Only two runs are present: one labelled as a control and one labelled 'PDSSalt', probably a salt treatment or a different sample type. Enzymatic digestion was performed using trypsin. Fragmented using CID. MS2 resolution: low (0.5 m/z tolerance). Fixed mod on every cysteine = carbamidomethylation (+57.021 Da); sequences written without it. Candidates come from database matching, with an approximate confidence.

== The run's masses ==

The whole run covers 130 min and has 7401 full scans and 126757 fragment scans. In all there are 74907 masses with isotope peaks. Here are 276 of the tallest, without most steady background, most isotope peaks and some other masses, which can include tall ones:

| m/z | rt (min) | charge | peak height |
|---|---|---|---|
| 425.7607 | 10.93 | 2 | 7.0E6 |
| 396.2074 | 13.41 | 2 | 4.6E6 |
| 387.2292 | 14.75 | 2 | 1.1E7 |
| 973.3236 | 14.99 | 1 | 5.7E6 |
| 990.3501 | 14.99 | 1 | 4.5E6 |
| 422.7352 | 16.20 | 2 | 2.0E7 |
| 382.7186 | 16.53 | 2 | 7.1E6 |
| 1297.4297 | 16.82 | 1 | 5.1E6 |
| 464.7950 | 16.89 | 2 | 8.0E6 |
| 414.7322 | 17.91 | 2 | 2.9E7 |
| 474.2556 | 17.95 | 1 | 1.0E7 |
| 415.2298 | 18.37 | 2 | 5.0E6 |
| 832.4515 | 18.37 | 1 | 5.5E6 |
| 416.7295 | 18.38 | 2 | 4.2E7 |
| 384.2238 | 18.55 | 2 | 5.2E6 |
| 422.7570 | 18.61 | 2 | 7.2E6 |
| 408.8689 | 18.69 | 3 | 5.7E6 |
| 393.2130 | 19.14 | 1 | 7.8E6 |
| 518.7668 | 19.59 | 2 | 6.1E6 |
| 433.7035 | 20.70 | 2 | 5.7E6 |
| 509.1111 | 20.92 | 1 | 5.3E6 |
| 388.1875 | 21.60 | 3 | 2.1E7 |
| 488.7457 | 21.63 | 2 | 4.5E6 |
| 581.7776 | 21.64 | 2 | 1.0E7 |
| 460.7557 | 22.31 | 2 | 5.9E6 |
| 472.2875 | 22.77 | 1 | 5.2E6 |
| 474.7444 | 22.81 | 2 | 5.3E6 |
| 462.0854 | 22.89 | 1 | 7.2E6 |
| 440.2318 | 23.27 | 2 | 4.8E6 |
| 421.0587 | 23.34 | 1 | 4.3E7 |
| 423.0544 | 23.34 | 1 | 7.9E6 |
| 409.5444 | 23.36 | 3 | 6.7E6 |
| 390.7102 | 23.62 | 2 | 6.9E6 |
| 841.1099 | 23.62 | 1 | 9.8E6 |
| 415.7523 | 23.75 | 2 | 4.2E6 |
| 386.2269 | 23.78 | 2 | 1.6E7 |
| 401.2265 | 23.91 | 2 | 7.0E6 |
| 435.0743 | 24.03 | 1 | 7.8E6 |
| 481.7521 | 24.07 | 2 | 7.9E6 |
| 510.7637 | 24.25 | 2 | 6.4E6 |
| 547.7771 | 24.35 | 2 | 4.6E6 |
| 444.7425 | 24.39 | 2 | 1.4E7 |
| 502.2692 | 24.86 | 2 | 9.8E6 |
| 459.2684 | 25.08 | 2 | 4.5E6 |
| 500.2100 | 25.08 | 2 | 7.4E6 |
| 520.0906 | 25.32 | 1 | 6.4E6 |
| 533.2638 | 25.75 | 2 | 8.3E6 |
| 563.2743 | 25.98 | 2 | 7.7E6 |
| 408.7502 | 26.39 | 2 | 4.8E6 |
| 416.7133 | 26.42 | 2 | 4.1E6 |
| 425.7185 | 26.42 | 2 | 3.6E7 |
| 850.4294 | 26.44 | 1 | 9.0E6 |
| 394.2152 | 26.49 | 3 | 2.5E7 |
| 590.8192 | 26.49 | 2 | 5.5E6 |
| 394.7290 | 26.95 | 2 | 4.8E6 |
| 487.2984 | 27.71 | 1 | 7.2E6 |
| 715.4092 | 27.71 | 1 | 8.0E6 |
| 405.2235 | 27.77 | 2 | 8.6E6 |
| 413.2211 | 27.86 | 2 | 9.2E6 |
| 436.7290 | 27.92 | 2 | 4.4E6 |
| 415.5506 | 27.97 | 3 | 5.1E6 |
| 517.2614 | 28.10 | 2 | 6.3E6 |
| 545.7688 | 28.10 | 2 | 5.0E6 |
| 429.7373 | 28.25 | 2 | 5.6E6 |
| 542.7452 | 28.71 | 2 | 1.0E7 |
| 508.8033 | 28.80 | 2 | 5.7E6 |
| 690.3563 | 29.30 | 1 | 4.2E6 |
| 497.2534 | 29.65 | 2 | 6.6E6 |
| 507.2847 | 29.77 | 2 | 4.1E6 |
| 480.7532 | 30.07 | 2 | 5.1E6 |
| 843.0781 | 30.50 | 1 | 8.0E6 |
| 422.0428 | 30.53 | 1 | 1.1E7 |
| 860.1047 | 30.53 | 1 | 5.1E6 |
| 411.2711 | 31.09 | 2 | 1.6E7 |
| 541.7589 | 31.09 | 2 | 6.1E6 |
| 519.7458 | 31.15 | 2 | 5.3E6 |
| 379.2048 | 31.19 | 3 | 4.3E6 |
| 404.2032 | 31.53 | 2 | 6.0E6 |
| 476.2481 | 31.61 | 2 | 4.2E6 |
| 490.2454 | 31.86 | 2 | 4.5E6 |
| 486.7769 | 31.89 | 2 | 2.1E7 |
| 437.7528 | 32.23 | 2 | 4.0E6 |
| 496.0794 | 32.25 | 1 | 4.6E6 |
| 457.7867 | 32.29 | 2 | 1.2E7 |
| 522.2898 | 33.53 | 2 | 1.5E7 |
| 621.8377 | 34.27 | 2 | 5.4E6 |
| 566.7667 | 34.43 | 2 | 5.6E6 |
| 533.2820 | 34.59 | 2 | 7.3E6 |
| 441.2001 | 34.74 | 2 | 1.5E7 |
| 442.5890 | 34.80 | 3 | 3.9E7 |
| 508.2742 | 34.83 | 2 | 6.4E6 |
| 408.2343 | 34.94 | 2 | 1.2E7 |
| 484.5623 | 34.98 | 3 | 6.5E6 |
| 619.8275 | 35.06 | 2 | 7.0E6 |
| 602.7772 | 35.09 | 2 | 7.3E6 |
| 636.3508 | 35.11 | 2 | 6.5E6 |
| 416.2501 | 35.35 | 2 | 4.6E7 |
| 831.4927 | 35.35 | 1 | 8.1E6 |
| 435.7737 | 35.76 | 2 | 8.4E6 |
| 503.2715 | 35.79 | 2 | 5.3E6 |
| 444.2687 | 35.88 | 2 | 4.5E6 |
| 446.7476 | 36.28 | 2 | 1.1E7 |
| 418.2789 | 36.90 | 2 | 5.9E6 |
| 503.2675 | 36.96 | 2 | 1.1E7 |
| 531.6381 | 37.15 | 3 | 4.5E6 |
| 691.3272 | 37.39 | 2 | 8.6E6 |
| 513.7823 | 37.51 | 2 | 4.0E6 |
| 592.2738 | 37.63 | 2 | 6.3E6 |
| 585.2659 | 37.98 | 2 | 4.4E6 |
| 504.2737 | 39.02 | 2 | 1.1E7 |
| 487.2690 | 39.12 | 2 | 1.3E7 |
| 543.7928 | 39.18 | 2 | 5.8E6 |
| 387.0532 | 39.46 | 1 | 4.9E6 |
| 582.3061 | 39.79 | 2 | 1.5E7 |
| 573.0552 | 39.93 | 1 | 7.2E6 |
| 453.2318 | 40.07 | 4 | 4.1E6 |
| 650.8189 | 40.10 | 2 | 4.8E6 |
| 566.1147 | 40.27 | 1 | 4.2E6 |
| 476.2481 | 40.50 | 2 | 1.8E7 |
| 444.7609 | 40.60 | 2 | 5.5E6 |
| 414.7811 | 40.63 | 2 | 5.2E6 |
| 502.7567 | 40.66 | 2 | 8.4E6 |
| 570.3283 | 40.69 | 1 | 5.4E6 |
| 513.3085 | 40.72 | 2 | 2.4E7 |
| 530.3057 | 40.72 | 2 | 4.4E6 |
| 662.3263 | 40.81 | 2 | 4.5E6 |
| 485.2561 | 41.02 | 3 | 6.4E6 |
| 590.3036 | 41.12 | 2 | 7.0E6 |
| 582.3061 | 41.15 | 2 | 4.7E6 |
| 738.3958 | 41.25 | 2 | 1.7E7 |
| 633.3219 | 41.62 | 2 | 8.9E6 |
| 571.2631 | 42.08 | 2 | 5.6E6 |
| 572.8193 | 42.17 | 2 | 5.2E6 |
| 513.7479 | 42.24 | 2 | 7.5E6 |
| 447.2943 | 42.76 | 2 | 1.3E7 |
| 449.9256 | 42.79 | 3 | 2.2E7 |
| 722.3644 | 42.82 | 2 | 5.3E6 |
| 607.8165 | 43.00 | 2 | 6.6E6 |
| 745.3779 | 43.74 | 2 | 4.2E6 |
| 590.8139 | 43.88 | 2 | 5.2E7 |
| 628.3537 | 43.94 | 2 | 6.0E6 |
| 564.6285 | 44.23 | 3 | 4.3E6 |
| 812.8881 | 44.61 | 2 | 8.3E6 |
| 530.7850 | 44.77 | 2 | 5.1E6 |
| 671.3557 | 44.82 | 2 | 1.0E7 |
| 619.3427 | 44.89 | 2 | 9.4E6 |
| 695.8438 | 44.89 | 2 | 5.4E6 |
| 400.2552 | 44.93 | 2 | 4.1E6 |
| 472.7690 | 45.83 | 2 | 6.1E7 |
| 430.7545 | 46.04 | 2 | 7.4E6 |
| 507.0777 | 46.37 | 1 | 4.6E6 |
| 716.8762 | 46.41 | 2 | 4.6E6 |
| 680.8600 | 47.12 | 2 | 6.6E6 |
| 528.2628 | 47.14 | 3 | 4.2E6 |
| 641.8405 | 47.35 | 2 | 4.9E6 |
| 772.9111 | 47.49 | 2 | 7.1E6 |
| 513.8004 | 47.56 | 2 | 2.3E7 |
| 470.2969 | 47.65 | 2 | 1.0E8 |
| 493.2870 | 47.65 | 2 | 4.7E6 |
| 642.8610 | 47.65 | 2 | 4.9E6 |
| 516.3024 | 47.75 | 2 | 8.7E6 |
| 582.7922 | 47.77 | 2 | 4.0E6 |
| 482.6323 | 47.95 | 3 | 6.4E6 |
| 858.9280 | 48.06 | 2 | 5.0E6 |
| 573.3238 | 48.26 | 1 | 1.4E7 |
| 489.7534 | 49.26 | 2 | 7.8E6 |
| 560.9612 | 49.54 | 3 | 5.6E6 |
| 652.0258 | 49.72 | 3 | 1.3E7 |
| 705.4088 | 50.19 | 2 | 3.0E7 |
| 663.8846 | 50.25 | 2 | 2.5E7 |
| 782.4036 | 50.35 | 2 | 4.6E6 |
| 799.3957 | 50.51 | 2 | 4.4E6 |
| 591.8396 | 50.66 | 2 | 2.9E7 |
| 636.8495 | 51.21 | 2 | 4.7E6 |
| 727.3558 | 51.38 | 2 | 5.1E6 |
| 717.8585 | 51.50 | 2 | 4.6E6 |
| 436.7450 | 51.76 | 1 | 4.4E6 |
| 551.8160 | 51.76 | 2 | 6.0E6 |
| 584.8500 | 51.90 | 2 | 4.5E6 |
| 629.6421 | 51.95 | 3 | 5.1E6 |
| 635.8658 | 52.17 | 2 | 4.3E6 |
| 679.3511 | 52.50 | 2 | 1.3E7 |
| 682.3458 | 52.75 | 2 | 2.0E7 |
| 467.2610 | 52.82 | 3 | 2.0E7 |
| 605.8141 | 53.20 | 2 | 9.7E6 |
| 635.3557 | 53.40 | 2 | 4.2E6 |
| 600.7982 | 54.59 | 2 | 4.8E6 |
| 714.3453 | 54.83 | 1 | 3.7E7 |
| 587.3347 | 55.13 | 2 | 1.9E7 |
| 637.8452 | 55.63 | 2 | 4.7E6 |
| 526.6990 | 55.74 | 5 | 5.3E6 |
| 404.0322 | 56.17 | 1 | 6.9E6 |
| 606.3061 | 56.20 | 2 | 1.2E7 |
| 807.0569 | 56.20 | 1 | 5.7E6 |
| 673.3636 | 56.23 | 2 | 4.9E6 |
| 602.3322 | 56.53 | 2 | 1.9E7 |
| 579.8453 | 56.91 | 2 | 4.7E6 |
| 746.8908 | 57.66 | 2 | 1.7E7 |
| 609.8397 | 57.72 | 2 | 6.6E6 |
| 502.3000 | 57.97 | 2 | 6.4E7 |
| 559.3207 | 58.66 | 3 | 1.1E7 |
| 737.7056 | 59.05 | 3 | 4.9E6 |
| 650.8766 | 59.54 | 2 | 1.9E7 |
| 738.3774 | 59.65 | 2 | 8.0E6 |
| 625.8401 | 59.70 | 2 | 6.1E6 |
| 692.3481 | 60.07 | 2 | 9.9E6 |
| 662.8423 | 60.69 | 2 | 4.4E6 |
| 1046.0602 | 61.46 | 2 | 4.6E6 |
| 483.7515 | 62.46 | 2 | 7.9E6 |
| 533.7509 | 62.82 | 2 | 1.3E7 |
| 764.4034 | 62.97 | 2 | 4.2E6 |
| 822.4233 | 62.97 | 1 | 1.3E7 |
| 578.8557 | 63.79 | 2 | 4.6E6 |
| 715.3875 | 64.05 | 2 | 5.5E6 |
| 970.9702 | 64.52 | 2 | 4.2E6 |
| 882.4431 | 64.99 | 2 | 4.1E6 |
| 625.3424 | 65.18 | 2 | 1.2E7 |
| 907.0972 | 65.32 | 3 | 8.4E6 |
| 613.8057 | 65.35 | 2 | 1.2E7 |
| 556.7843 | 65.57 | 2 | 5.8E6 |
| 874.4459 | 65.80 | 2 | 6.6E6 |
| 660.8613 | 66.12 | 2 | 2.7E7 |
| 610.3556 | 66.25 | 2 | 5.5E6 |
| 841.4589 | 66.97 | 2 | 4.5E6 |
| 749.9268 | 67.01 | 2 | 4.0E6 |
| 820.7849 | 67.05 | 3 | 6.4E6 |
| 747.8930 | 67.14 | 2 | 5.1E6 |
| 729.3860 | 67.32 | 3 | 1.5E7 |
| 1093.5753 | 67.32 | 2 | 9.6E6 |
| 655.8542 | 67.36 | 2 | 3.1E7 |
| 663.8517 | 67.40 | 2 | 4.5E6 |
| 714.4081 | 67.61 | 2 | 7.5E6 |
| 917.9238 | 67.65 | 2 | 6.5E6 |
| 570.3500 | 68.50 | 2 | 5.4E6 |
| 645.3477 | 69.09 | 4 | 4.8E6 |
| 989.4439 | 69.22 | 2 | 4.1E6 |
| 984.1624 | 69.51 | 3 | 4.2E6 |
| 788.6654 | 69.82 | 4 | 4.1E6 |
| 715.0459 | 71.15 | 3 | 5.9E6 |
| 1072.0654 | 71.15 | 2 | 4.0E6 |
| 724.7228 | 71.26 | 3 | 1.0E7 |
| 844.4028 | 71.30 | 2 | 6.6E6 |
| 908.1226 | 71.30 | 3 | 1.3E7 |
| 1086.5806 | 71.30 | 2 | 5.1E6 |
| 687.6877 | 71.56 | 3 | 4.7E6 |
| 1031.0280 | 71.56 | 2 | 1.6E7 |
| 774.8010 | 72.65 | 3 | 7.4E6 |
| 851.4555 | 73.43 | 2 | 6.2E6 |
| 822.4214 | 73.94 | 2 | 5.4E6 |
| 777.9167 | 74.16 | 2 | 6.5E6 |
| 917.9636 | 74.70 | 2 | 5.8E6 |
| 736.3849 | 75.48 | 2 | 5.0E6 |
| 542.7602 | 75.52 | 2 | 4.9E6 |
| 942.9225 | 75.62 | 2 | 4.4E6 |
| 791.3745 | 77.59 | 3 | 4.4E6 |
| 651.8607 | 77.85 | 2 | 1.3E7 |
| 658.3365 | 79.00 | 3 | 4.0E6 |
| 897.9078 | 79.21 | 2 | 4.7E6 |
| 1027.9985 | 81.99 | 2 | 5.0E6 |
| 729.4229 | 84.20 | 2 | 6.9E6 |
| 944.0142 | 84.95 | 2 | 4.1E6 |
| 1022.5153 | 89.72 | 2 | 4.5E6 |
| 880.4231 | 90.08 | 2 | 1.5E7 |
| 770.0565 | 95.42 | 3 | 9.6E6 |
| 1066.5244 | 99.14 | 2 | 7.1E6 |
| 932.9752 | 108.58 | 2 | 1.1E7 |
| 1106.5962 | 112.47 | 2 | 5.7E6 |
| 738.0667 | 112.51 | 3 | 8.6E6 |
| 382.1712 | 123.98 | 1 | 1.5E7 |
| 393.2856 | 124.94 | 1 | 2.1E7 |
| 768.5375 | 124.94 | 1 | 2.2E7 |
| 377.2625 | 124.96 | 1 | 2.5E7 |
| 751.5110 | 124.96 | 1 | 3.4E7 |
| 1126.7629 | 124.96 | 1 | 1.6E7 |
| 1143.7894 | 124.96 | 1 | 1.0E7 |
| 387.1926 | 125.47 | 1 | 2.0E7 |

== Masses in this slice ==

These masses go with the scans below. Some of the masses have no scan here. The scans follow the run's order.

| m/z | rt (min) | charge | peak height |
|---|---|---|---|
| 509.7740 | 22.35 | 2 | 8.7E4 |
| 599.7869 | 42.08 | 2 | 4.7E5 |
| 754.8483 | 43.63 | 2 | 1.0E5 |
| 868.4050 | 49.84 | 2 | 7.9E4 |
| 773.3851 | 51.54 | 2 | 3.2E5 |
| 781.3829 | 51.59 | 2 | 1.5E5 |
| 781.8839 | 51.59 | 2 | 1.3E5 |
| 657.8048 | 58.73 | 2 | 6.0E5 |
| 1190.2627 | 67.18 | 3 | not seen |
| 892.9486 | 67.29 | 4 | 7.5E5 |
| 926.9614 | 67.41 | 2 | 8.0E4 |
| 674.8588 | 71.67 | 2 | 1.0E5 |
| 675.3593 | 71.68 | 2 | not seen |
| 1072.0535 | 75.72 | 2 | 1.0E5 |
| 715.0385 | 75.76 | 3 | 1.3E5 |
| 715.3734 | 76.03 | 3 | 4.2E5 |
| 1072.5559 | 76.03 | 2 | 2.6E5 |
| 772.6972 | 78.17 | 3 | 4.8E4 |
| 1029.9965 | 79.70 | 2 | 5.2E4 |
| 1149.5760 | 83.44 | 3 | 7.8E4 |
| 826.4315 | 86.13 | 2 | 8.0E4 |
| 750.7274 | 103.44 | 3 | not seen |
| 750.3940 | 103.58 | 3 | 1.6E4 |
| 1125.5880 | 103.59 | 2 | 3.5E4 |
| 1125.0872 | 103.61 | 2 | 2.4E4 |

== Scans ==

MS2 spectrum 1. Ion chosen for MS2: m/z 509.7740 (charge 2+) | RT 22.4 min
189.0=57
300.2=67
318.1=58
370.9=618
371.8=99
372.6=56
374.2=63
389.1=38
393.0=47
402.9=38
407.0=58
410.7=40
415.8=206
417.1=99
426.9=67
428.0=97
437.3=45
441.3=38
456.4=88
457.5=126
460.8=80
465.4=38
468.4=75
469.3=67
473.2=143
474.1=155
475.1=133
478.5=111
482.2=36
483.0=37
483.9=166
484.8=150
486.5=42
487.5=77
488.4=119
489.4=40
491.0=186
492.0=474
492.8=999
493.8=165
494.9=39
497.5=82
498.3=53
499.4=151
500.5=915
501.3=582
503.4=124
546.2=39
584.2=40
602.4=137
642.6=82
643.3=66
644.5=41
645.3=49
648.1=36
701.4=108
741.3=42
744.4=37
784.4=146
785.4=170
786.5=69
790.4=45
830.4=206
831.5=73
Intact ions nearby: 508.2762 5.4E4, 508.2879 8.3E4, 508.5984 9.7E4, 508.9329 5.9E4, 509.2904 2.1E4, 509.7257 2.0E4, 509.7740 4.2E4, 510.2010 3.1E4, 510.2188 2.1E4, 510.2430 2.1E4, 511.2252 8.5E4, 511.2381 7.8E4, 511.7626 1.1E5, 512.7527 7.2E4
Proposed peptide: STEVEVVQK (0.99)
Ion assignments: y3 = 374.2 | y4 = 473.2 | y5 = 602.4 | y6 = 701.4 | y7 = 830.4 | y7^2+ = 415.8 | b2 = 189.0 | b3 = 318.1 | b4 = 417.1 | b5 = 546.2 | b6 = 645.3 | b7 = 744.4 | y5-H2O = 584.2 | b3-H2O = 300.2 | precursor-H2O^2+ = 500.5 | y7 M+1 = 831.5

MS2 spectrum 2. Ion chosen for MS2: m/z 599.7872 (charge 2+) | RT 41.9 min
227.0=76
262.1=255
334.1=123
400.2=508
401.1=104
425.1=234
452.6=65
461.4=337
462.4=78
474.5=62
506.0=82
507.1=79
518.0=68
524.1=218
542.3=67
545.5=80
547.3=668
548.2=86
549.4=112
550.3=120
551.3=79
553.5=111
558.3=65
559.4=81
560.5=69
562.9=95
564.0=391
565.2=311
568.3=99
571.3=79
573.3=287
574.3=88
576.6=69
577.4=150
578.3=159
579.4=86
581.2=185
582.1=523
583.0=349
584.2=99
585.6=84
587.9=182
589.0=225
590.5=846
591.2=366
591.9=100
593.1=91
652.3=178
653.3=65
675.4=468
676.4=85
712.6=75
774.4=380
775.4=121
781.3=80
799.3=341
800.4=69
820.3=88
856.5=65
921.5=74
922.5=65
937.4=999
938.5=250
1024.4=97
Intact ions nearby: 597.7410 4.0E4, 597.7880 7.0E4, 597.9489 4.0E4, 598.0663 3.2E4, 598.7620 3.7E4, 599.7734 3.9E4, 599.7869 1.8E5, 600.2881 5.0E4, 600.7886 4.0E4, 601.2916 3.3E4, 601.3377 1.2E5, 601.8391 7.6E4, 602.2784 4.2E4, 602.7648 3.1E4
Proposed peptide: TCYVQFPQR (0.98)
Ion assignments: y3 = 400.2 | y4 = 547.3 | y5 = 675.4 | y6 = 774.4 | y7 = 937.4 | y8^2+ = 549.4 | b2 = 262.1 | b3 = 425.1 | b4 = 524.1 | b5 = 652.3 | b6 = 799.3 | b8 = 1024.4 | b6-H2O = 781.3 | precursor-H2O^2+ = 590.5 | y3 M+1 = 401.1 | y4 M+1 = 548.2 | b5 M+1 = 653.3 | y5 M+1 = 676.4 | y6 M+1 = 775.4 | b6 M+1 = 800.4 | y7 M+1 = 938.5

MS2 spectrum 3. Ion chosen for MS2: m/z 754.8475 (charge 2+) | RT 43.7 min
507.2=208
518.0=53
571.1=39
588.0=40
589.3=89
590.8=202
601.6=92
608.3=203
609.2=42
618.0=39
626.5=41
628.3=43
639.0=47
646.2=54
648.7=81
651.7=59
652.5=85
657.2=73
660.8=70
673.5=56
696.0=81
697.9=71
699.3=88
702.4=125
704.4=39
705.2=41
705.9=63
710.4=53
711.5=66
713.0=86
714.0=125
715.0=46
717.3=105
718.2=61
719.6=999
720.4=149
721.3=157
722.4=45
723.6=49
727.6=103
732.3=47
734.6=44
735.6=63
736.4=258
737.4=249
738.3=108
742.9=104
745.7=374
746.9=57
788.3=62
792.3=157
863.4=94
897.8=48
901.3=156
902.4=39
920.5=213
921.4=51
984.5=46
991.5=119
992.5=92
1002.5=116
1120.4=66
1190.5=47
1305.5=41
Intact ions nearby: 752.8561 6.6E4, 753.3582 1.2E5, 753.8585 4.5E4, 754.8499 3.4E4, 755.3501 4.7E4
Proposed peptide: TSAEEAGAAITGMDGK (0.99)
Ion assignments: y5 = 507.2 | y6 = 608.3 | y7 = 721.3 | y8 = 792.3 | y9 = 863.4 | y10 = 920.5 | y11 = 991.5 | y14^2+ = 660.8 | b6 = 589.3 | b7 = 646.2 | b8 = 717.3 | b9 = 788.3 | b10 = 901.3 | b11 = 1002.5 | b13 = 1190.5 | b14 = 1305.5 | b7-H2O = 628.3 | b8-H2O = 699.3 | b11-H2O = 984.5 | precursor-H2O^2+ = 745.7 | y6 M+1 = 609.2 | b8 M+1 = 718.2 | y7 M+1 = 722.4 | y10 M+1 = 921.4 | y11 M+1 = 992.5

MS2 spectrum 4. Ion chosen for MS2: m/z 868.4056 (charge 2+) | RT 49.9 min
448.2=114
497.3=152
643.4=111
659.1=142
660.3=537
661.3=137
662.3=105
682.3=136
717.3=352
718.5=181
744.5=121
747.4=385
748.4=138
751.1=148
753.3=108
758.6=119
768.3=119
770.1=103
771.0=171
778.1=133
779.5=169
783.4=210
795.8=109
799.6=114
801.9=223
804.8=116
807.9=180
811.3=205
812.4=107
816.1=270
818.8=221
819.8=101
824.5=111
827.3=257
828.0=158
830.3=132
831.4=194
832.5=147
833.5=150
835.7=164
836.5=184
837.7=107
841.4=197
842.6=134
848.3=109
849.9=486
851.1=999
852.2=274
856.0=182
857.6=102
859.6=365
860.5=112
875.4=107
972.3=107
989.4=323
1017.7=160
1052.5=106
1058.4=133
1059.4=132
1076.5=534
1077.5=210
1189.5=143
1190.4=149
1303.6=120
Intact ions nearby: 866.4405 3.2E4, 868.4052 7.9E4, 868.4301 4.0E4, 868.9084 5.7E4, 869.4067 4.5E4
Proposed peptide: VADFNLSNQSPDMAAR (0.99)
Ion assignments: y4 = 448.2 | y8 = 875.4 | y9 = 989.4 | y10 = 1076.5 | y11 = 1189.5 | y12 = 1303.6 | y14^2+ = 783.4 | b6-NH3 or y12-H2O^2+ = 643.4 | y6 or b6 = 660.3 | b7 or y7 = 747.4 | b10-H2O or y10-H2O = 1058.4 | precursor-H2O^2+ = 859.6 | y10 M+1 = 1077.5

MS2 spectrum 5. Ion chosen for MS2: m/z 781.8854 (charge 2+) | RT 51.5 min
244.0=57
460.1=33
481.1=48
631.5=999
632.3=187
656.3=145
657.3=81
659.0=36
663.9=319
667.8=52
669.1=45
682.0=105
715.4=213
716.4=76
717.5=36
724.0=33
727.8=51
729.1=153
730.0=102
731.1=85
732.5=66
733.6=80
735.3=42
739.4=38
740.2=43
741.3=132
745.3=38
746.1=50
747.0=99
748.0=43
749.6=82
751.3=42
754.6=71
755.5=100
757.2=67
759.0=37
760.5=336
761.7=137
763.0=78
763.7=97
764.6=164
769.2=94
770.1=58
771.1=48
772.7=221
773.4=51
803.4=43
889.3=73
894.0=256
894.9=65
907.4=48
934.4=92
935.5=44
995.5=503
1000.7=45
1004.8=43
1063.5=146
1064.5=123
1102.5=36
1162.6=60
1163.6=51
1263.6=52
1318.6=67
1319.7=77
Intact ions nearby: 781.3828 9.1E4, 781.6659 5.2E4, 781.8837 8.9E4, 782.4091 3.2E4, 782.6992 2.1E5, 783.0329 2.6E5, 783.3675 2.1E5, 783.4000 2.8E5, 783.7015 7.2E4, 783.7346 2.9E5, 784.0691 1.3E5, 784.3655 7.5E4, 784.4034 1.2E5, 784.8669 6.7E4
Proposed peptide: LNATVEMM[+15.9949]PVTDPK with an M+1 precursor (0.90) or LNATVEM[+15.9949]MPVTDPK with an M+1 precursor (0.05)
Ion assignments (top candidate): y2 = 244.0 | y4 = 460.1 | y6 = 656.3 | y7 = 803.4 | y8 = 934.4 | y9 = 1063.5 | y10 = 1162.6 | y11 = 1263.6 | y12^2+ = 667.8 | b10 = 1102.5 | b12 = 1318.6 | b5-H2O = 481.1 | b7-H2O = 741.3 | b8-NH3 = 889.3 | y6 M+1 = 657.3 | y8 M+1 = 935.5 | y9 M+1 = 1064.5 | y10 M+1 = 1163.6

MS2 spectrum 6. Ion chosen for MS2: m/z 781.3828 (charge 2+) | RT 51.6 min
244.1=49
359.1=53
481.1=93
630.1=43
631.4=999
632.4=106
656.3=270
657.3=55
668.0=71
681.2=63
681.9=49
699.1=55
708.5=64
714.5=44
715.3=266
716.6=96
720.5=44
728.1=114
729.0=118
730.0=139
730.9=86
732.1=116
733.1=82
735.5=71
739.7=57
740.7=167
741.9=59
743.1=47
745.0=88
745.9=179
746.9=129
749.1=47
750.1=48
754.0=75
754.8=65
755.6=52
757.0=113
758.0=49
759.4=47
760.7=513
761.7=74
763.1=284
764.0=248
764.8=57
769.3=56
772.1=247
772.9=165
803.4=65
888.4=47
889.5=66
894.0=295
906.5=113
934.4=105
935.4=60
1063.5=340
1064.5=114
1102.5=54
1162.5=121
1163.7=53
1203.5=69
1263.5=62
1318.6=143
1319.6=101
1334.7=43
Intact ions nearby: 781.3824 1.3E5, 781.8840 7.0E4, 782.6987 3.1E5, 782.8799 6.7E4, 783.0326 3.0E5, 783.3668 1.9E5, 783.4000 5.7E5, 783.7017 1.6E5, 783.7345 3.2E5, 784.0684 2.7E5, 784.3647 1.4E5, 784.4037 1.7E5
Proposed peptide: LNATVEMM[+15.9949]PVTDPK (0.95) or LNATVEM[+15.9949]MPVTDPK (0.05)
Ion assignments (top candidate): y2 = 244.1 | y3 = 359.1 | y6 = 656.3 | y7 = 803.4 | y8 = 934.4 | y9 = 1063.5 | y10 = 1162.5 | y11 = 1263.5 | y12 = 1334.7 | y12^2+ = 668.0 | b7 = 759.4 | b8 = 906.5 | b10 = 1102.5 | b11 = 1203.5 | b12 = 1318.6 | b5-H2O = 481.1 | b8-H2O = 888.4 | b8-NH3 = 889.5 | y6 M+1 = 657.3 | y8 M+1 = 935.4 | y9 M+1 = 1064.5 | y10 M+1 = 1163.7 | b12 M+1 = 1319.6

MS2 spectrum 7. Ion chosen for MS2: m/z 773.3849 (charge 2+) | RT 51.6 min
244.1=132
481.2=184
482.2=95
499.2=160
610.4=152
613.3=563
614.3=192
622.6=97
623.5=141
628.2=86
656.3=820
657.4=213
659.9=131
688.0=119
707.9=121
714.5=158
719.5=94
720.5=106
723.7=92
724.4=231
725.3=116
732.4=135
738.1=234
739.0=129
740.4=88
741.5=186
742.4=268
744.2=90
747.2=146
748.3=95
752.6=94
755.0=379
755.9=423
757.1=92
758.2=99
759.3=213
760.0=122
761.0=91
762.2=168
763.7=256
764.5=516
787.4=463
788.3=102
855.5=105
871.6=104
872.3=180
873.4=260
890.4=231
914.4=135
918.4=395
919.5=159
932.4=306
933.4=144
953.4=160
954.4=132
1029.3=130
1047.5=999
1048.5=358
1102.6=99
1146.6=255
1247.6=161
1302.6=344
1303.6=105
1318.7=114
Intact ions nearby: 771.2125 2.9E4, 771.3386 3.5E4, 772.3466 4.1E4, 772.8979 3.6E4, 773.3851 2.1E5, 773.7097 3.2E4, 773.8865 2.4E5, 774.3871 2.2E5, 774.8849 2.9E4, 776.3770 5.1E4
Compared with scan 6, the neutral mass is about 16.00 Da lighter. The peaks in common include scan 6's b7, y2 and y6. Shifted by that mass: that scan's b8 to 890.4, b12 to 1302.6, y7 to 787.4, y8 to 918.4, y9 to 1047.5.
Proposed peptide: LNATVEMMPVTDPK (0.99)
Ion assignments: y2 = 244.1 | y6 = 656.3 | y7 = 787.4 | y8 = 918.4 | y9 = 1047.5 | y10 = 1146.6 | y11 = 1247.6 | y12 = 1318.7 | y12^2+ = 659.9 | b5 = 499.2 | b6 = 628.2 | b7 = 759.3 | b8 = 890.4 | b12 = 1302.6 | b5-H2O = 481.2 | b6-H2O = 610.4 | b7-NH3 = 742.4 | b8-H2O = 872.3 | b8-NH3 = 873.4 | precursor-H2O^2+ = 764.5 | y6 M+1 = 657.4 | y7 M+1 = 788.3 | y8 M+1 = 919.5 | y9 M+1 = 1048.5 | b12 M+1 = 1303.6

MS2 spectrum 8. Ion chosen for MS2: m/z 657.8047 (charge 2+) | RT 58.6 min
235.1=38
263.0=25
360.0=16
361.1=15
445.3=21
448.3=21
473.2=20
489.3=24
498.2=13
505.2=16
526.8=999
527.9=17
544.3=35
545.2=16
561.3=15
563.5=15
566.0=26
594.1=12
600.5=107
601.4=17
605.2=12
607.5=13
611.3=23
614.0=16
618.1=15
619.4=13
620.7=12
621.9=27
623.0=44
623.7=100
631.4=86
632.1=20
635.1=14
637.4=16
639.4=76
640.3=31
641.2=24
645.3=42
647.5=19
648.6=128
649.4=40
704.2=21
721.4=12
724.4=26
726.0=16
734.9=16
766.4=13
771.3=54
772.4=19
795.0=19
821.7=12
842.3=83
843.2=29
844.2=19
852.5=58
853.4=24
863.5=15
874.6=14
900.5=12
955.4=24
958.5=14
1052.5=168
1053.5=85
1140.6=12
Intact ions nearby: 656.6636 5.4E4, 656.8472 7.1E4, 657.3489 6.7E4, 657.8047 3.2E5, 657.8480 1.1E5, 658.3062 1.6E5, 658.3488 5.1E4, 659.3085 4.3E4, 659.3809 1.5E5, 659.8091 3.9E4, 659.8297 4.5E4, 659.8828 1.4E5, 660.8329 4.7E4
Proposed peptide: DFPLACYSVDK (0.99)
Ion assignments: y4 = 448.3 | y5 = 611.3 | y6 = 771.3 | y7 = 842.3 | y8 = 955.4 | y9 = 1052.5 | y9^2+ = 526.8 | y10^2+ = 600.5 | b2 = 263.0 | b4 = 473.2 | b5 = 544.3 | b6 = 704.2 | a2 = 235.1 | a4 = 445.3 | precursor-H2O^2+ = 648.6 | b5 M+1 = 545.2 | y6 M+1 = 772.4 | y7 M+1 = 843.2

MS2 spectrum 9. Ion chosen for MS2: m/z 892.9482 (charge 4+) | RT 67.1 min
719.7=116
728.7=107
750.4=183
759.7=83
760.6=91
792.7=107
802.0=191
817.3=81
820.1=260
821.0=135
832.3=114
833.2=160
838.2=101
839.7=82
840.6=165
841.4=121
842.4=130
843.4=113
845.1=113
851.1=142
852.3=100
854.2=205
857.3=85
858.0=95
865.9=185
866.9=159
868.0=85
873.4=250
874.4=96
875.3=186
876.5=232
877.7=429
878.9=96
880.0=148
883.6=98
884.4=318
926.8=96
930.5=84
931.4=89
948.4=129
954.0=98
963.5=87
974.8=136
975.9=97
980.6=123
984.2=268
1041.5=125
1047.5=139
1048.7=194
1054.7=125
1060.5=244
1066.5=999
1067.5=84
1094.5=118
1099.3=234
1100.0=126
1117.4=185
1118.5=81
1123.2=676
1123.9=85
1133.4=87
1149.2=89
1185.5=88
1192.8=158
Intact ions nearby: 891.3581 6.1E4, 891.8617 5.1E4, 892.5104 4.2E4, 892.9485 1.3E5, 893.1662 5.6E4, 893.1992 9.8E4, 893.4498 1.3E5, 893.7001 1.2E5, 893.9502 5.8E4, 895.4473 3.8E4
Proposed peptide: TTAVGAEIAHSFSSNENTITVGTQHELDPLTTVK (0.90)
Ion assignments: y18^2+ = 984.2 | y19^2+ = 1048.7 | y21^2+ = 1149.2 | y22^2+ = 1192.8 | y32^3+ = 1123.2 | b12 = 1185.5 | b22^2+ = 1094.5 | b21^2+ or y30^3+ = 1066.5

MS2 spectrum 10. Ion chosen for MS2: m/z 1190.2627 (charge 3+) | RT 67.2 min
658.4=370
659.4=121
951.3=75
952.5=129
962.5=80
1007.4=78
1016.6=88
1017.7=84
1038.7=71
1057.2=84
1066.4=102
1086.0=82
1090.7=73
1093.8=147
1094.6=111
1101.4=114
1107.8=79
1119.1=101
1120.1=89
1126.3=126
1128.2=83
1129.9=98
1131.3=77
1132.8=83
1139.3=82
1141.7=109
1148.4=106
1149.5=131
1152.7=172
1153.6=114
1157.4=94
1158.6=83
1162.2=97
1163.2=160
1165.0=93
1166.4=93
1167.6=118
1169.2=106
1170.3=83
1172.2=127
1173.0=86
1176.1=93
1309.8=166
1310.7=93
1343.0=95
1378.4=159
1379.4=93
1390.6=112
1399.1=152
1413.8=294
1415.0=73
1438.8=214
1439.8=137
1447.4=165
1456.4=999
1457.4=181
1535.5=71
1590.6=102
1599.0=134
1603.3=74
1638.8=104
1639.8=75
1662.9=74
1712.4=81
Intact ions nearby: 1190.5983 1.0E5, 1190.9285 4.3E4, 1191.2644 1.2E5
Proposed peptide: TTAVGAEIAHSFSSNENTITVGTQHELDPLTTVK (0.90)
Ion assignments: y6 = 658.4 | y10 = 1152.7 | y13 = 1438.8 | y15 = 1638.8 | y21^2+ = 1149.5 | y24^2+ = 1309.8 | y25^2+ = 1378.4 | y26^2+ = 1413.8 | y30^2+ = 1599.0 | b10 = 951.3 | b11 = 1038.7 | b20^2+ = 1016.6 | b27^2+ = 1399.1 | b28^2+ = 1456.4 | b12-H2O = 1167.6 | b20-H2O^2+ = 1007.4 | b21-H2O^2+ = 1057.2 | b28-H2O^2+ = 1447.4 | b21^2+ or y30^3+ = 1066.4 | y6 M+1 = 659.4 | y10 M+1 = 1153.6 | y13 M+1 = 1439.8 | y15 M+1 = 1639.8

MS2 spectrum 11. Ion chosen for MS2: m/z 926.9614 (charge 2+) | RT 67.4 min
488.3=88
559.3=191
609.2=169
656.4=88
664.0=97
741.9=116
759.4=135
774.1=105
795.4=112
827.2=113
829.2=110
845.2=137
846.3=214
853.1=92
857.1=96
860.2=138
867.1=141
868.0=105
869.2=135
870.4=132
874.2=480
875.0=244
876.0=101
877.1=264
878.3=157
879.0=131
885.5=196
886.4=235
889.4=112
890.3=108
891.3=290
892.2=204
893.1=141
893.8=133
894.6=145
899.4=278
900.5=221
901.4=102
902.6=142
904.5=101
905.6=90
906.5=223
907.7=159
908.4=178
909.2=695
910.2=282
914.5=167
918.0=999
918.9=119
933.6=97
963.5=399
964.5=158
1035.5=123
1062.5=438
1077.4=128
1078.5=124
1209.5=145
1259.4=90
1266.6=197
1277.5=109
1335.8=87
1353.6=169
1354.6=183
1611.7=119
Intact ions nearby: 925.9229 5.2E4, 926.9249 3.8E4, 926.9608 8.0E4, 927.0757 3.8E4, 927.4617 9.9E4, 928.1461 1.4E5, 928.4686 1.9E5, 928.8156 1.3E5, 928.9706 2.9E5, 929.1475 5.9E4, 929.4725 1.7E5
Proposed peptide: QIEESGFESSTVADILK (0.99)
Ion assignments: y4 = 488.3 | y5 = 559.3 | y7 = 759.4 | y8 = 846.3 | y9 = 933.6 | y10 = 1062.5 | y11 = 1209.5 | y12 = 1266.6 | y13 = 1353.6 | y14^2+ = 741.9 | y15 = 1611.7 | b10-NH3 = 1077.4 | b12-NH3 = 1277.5 | precursor-H2O^2+ = 918.0

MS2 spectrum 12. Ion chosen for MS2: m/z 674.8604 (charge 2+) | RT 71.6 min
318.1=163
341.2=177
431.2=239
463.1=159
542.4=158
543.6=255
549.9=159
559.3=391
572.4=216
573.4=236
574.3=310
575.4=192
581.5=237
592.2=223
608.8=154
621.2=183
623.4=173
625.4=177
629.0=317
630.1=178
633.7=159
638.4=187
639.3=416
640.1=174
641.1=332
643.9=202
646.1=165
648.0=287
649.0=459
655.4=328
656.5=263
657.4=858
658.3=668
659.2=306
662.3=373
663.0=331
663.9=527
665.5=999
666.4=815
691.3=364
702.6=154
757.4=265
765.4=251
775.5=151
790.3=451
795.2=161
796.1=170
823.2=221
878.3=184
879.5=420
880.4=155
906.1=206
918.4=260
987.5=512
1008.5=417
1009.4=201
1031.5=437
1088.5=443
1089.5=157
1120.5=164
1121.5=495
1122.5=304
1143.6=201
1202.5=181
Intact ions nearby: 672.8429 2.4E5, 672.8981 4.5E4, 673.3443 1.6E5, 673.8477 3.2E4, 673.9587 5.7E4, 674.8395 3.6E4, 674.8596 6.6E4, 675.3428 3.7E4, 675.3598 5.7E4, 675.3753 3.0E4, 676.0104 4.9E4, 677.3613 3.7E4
Proposed peptide: DFVTEVVQLGNK (0.99)
Ion assignments: y3 = 318.1 | y4 = 431.2 | y5 = 559.3 | y6 = 658.3 | y7 = 757.4 | y9 = 987.5 | b4 = 463.1 | b5 = 592.2 | b6 = 691.3 | b7 = 790.3 | b8 = 918.4 | b9 = 1031.5 | b10 = 1088.5 | b11 = 1202.5 | b5-H2O = 574.3 | precursor-H2O^2+ = 665.5 | y6 M+1 = 659.2 | b10 M+1 = 1089.5

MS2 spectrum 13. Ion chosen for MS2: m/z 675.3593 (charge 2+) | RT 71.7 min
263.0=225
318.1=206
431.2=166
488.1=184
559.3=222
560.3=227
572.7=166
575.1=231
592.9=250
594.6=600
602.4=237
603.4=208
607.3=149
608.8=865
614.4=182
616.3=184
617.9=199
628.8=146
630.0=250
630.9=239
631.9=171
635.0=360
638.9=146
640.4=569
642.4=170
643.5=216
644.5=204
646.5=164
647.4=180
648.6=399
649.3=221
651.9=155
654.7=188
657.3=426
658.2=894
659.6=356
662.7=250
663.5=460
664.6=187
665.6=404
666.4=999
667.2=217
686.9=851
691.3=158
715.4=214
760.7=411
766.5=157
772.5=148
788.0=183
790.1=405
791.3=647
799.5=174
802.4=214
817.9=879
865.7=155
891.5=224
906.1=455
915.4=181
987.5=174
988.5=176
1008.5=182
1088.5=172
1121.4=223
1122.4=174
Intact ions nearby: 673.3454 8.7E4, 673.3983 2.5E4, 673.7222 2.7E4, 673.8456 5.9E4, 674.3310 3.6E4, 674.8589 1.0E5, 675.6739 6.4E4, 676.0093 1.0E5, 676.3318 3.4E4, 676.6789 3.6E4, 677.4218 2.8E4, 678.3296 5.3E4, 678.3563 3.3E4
Proposed peptide: DFVTEVVQLGNK with an M+1 precursor (0.99)
Ion assignments: y3 = 318.1 | y4 = 431.2 | y5 = 559.3 | y6 = 658.2 | y9 = 987.5 | b2 = 263.0 | b6 = 691.3 | b7 = 790.1 | b10 = 1088.5 | precursor-H2O^2+ = 665.6

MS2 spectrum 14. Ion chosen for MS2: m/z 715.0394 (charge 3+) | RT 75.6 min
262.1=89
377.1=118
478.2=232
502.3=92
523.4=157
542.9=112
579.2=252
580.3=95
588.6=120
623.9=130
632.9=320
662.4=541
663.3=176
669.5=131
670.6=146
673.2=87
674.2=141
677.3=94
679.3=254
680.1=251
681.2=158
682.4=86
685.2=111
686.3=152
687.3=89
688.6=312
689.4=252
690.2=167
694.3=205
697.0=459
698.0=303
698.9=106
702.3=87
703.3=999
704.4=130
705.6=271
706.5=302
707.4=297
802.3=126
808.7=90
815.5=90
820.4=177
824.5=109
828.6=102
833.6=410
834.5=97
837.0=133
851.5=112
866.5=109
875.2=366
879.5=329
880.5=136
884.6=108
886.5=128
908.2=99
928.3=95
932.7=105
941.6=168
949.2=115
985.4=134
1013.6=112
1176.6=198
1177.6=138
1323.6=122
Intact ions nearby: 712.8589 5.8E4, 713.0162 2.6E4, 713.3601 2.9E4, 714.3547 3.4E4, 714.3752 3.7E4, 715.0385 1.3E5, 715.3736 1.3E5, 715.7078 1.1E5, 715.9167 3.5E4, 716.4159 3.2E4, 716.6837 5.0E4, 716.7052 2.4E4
Proposed peptide: NPVLVENLPAEFIQTTDSR (0.99)
Ion assignments: y2 = 262.1 | y3 = 377.1 | y4 = 478.2 | y5 = 579.2 | y7 = 820.4 | y11^2+ = 632.9 | b5 = 523.4 | b8 = 879.5 | b11 = 1176.6 | b12 = 1323.6 | b12^2+ = 662.4 | b15^2+ = 833.6 | b17^2+ = 941.6 | y11-H2O^2+ = 623.9 | b15-H2O^2+ = 824.5 | b16-H2O^2+ = 875.2 | y15-H2O^2+ or a8 = 851.5 | y5 M+1 = 580.3 | b8 M+1 = 880.5 | b11 M+1 = 1177.6

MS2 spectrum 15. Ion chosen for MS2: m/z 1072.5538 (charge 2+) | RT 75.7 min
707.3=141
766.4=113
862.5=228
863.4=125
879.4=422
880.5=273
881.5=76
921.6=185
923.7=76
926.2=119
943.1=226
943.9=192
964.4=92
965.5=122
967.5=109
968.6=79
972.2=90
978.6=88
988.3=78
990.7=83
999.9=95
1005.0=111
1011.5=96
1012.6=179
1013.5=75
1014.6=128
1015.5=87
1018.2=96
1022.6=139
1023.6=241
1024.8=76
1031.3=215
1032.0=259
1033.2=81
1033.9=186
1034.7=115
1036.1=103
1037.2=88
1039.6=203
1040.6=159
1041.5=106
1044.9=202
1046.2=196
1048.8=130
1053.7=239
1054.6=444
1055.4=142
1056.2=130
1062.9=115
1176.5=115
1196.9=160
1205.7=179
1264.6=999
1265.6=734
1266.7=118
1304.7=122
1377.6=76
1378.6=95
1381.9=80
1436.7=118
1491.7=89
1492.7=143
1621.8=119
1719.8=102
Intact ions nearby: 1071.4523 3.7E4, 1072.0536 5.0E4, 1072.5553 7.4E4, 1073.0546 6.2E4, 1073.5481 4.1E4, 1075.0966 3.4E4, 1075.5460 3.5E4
Proposed peptide: NPVLVENLPAEFIQTTDSR with an M+1 precursor (0.85)
Ion assignments: y6 = 707.3 | y8 = 967.5 | y11 = 1264.6 | y12 = 1377.6 | y13 = 1491.7 | y15 = 1719.8 | b7 = 766.4 | b8 = 879.4 | b11 = 1176.5 | b13 = 1436.7 | b8-NH3 = 862.5 | b8-NH3 M+1 = 863.4 | b8 M+1 = 880.5 | y8 M+1 = 968.6 | y11 M+1 = 1265.6

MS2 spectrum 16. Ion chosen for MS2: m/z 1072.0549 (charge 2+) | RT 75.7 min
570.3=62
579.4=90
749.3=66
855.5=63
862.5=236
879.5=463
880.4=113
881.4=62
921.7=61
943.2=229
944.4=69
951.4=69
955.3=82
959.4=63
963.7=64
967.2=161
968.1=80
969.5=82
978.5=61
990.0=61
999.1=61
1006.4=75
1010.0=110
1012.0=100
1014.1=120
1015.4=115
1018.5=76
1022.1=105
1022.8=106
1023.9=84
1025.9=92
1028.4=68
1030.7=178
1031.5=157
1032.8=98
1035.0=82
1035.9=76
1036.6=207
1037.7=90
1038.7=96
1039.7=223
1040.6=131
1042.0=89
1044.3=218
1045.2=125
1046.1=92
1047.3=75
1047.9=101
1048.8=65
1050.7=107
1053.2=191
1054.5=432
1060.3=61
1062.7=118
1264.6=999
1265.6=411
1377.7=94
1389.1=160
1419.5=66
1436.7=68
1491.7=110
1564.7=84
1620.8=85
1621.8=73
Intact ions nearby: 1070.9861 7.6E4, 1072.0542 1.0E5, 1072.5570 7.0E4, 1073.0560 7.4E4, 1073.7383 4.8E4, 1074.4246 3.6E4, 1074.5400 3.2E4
Proposed peptide: NPVLVENLPAEFIQTTDSR (0.99)
Ion assignments: y5 = 579.4 | y11 = 1264.6 | y12 = 1377.7 | y13 = 1491.7 | y14 = 1620.8 | b8 = 879.5 | b13 = 1436.7 | b14 = 1564.7 | b7-NH3 = 749.3 | b8-NH3 = 862.5 | b9-NH3 = 959.4 | b8 M+1 = 880.4 | y11 M+1 = 1265.6 | y14 M+1 = 1621.8

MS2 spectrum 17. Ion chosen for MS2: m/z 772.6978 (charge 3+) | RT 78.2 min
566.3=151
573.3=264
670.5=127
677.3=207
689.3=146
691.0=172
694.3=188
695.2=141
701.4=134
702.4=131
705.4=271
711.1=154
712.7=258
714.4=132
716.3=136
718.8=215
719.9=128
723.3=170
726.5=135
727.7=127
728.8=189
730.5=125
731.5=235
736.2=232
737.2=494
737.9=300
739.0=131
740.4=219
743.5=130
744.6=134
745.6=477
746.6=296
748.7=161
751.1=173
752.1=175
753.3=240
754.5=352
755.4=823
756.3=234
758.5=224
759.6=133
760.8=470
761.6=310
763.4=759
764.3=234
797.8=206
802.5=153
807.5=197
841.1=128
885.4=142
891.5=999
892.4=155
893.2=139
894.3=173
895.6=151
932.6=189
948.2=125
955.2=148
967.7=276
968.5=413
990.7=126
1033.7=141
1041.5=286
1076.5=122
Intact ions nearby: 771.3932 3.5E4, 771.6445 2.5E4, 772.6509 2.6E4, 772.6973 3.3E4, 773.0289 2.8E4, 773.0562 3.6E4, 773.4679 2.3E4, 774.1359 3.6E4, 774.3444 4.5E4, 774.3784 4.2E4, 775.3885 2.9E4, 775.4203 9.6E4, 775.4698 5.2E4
Proposed peptide: CFVGGLAWATDDQSLQNAFSK with an M+1 precursor (0.90)
Ion assignments: y5 = 566.3 | y6 = 694.3 | y7 = 807.5 | y8 = 894.3 | y18^2+ = 955.2 | b7 = 705.4 | b8 = 891.5 | b17^2+ = 932.6 | b19^2+ = 1041.5 | b8 M+1 = 892.4

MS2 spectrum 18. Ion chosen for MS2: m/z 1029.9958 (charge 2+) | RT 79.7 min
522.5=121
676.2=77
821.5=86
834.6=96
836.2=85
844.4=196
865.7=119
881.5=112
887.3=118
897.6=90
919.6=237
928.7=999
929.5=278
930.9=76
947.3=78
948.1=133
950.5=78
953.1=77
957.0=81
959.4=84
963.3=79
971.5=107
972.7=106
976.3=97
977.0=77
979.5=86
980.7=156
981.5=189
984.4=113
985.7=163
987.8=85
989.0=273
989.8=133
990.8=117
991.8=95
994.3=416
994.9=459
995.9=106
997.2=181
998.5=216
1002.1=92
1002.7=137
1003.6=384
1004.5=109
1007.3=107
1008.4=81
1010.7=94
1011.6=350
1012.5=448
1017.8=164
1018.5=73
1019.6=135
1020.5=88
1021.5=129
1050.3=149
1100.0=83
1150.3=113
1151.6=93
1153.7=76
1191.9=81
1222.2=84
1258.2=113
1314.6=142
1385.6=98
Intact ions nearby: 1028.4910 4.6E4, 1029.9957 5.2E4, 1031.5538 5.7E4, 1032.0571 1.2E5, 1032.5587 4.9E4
Proposed peptide: AMPEGSTSFETVDALSIFR with an M+1 precursor (0.35)
Ion assignments: y4 = 522.5 | y7 = 821.5 | y9 = 1021.5 | y17^2+ = 928.7 | y18^2+ = 994.3

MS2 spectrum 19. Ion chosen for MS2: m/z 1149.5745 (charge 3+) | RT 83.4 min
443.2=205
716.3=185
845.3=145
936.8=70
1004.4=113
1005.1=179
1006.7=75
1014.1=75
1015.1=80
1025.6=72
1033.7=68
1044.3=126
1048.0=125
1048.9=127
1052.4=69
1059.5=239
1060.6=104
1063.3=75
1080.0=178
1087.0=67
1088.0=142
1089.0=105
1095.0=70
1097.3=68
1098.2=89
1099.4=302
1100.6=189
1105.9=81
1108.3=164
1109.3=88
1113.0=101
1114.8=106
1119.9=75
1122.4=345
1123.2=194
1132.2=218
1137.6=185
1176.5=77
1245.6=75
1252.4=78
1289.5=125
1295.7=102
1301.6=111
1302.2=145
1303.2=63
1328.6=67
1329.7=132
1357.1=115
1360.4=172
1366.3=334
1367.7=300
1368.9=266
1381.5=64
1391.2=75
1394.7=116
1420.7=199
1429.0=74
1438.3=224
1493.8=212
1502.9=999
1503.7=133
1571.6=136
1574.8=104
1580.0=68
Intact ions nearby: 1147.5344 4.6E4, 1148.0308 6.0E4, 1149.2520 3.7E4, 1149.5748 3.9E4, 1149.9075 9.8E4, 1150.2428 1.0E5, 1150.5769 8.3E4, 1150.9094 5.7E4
Proposed peptide: GQSPLAIFPSHVADPEIITIADSEIEGSEPGNR (0.90)
Ion assignments: y4 = 443.2 | y7 = 716.3 | y8 = 845.3 | y12 = 1289.5 | y13 = 1360.4 | y15 = 1574.8 | y19^2+ = 1014.1 | y26^2+ = 1391.2 | y31^3+ = 1088.0 | b14 = 1420.7 | b20^2+ = 1044.3 | b21^2+ = 1080.0 | b22^2+ = 1137.6 | b25^2+ = 1301.6 | b26^2+ = 1366.3 | b27^2+ = 1394.7 | b29^2+ = 1502.9 | b31^2+ = 1580.0 | y19-H2O^2+ = 1005.1 | y21-H2O^2+ = 1098.2 | b29-H2O^2+ = 1493.8 | b28^2+ or y27-H2O^2+ = 1438.3

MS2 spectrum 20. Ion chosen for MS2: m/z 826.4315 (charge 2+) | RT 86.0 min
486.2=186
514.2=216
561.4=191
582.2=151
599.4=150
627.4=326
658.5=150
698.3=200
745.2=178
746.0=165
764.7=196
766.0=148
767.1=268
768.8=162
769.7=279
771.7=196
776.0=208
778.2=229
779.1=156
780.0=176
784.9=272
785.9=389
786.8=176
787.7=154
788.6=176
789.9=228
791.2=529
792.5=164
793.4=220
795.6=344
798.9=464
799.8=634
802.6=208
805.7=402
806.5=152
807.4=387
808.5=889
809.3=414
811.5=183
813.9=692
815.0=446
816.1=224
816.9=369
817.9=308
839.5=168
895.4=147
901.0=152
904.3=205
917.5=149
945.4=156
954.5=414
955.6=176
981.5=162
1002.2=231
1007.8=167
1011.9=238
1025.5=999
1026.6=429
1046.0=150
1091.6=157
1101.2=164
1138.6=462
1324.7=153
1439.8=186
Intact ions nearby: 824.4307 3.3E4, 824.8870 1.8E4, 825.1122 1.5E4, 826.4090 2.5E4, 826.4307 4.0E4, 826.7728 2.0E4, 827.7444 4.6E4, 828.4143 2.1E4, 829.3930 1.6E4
Proposed peptide: LVDWLADYDSLLTK (0.99)
Ion assignments: y5 = 561.4 | y7 = 839.5 | y8 = 954.5 | y9 = 1025.5 | y10 = 1138.6 | y11 = 1324.7 | y12 = 1439.8 | b4 = 514.2 | b5 = 627.4 | b6 = 698.3 | b9 = 1091.6 | a4 = 486.2 | a5 = 599.4 | y8 M+1 = 955.6 | y9 M+1 = 1026.6

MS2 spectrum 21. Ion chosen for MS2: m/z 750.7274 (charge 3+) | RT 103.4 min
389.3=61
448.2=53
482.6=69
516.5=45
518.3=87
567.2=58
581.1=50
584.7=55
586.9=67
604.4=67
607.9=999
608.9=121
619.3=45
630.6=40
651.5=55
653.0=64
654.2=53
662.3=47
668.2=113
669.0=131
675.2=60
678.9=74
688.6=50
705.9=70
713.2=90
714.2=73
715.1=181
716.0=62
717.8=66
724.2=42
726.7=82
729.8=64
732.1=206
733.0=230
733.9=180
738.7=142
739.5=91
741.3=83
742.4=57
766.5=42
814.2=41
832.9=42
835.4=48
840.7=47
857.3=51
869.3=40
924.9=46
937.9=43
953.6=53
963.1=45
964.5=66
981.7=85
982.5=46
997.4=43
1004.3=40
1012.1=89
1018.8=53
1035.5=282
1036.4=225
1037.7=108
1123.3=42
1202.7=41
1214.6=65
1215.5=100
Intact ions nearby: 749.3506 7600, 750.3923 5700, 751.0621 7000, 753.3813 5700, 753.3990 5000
Proposed peptide: LIYFGPMAAAPPFDLEDLLR with an M+1 precursor (0.90)
Ion assignments: y10 = 1214.6 | y10^2+ = 607.9 | y12^2+ = 678.9 | y18^2+ = 1012.1 | b9 = 964.5 | b10 = 1035.5 | b10^2+ = 518.3 | b18^2+ = 981.7 | y6-NH3 = 741.3 | b10 M+1 = 1036.4

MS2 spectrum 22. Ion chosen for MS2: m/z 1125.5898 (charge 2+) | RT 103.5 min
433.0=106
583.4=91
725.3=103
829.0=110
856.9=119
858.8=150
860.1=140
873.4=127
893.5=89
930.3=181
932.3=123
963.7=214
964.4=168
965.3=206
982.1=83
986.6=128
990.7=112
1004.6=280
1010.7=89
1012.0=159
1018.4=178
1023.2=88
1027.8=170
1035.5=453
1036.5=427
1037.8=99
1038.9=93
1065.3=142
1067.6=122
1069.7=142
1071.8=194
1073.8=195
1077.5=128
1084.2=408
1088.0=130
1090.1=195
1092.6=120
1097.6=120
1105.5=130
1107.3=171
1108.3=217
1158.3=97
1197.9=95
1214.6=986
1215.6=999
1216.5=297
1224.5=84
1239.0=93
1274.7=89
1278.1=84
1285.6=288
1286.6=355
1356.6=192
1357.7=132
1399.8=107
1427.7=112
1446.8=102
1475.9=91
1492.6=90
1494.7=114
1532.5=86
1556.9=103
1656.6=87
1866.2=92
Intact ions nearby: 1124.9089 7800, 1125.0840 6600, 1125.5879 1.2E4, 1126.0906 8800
Proposed peptide: LIYFGPMAAAPPFDLEDLLR with an M+1 precursor (0.90)
Ion assignments: y7 = 873.4 | y10 = 1214.6 | y11 = 1285.6 | y12 = 1356.6 | y13 = 1427.7 | y16^2+ = 856.9 | y17^2+ = 930.3 | y18^2+ = 1012.0 | b8 = 893.5 | b9 = 964.4 | b10 = 1035.5 | y12 M+1 = 1357.7

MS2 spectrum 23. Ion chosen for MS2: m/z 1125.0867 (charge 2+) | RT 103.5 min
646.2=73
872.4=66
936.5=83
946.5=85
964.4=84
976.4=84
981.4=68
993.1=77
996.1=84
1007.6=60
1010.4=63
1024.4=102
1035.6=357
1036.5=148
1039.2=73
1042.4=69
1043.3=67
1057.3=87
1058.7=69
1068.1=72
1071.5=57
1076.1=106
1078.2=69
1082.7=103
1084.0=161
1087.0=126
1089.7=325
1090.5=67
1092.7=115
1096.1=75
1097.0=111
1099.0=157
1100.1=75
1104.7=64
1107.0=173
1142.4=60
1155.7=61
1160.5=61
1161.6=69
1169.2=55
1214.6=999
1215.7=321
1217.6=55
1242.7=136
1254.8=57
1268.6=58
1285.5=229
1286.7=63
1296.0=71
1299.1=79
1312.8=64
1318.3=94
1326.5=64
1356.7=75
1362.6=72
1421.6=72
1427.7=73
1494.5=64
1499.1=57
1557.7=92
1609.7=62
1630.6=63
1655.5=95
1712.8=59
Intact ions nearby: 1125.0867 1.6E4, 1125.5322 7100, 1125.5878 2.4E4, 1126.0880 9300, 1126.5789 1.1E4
Proposed peptide: LIYFGPMAAAPPFDLEDLLR (0.90)
Ion assignments: y10 = 1214.6 | y11 = 1285.5 | y12 = 1356.7 | y13 = 1427.7 | y15 = 1655.5 | y16 = 1712.8 | b9 = 964.4 | b10 = 1035.6 | y11-NH3 = 1268.6 | b9-H2O = 946.5 | a9 = 936.5 | b10 M+1 = 1036.5 | y10 M+1 = 1215.7 | y11 M+1 = 1286.7

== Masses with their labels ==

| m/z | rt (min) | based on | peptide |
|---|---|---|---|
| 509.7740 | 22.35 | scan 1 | STEVEVVQK |
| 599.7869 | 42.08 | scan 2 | TCYVQFPQR |
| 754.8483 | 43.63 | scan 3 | TSAEEAGAAITGMDGK |
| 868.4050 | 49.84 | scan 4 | VADFNLSNQSPDMAAR |
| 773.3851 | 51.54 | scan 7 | LNATVEMMPVTDPK |
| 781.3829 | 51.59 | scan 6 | LNATVEMM[+15.9949]PVTDPK (site uncertain) |
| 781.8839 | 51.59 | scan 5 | LNATVEMM[+15.9949]PVTDPK with an M+1 precursor (site uncertain) |
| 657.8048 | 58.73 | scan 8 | DFPLACYSVDK |
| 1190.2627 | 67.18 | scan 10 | TTAVGAEIAHSFSSNENTITVGTQHELDPLTTVK |
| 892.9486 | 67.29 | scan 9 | TTAVGAEIAHSFSSNENTITVGTQHELDPLTTVK |
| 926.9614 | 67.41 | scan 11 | QIEESGFESSTVADILK |
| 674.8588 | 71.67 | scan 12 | DFVTEVVQLGNK |
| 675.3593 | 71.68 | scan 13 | DFVTEVVQLGNK with an M+1 precursor |
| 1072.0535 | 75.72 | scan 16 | NPVLVENLPAEFIQTTDSR |
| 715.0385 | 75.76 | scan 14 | NPVLVENLPAEFIQTTDSR |
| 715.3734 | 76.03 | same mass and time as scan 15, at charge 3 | NPVLVENLPAEFIQTTDSR with an M+1 precursor |
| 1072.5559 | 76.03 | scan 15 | NPVLVENLPAEFIQTTDSR with an M+1 precursor |
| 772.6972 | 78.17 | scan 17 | CFVGGLAWATDDQSLQNAFSK with an M+1 precursor |
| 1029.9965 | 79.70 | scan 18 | AMPEGSTSFETVDALSIFR with an M+1 precursor (only a guess) |
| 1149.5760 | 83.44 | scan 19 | GQSPLAIFPSHVADPEIITIADSEIEGSEPGNR |
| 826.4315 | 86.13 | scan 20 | LVDWLADYDSLLTK |
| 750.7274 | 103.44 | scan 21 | LIYFGPMAAAPPFDLEDLLR with an M+1 precursor |
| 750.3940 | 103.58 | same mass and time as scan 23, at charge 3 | LIYFGPMAAAPPFDLEDLLR |
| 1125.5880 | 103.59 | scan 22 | LIYFGPMAAAPPFDLEDLLR with an M+1 precursor |
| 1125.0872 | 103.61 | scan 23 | LIYFGPMAAAPPFDLEDLLR |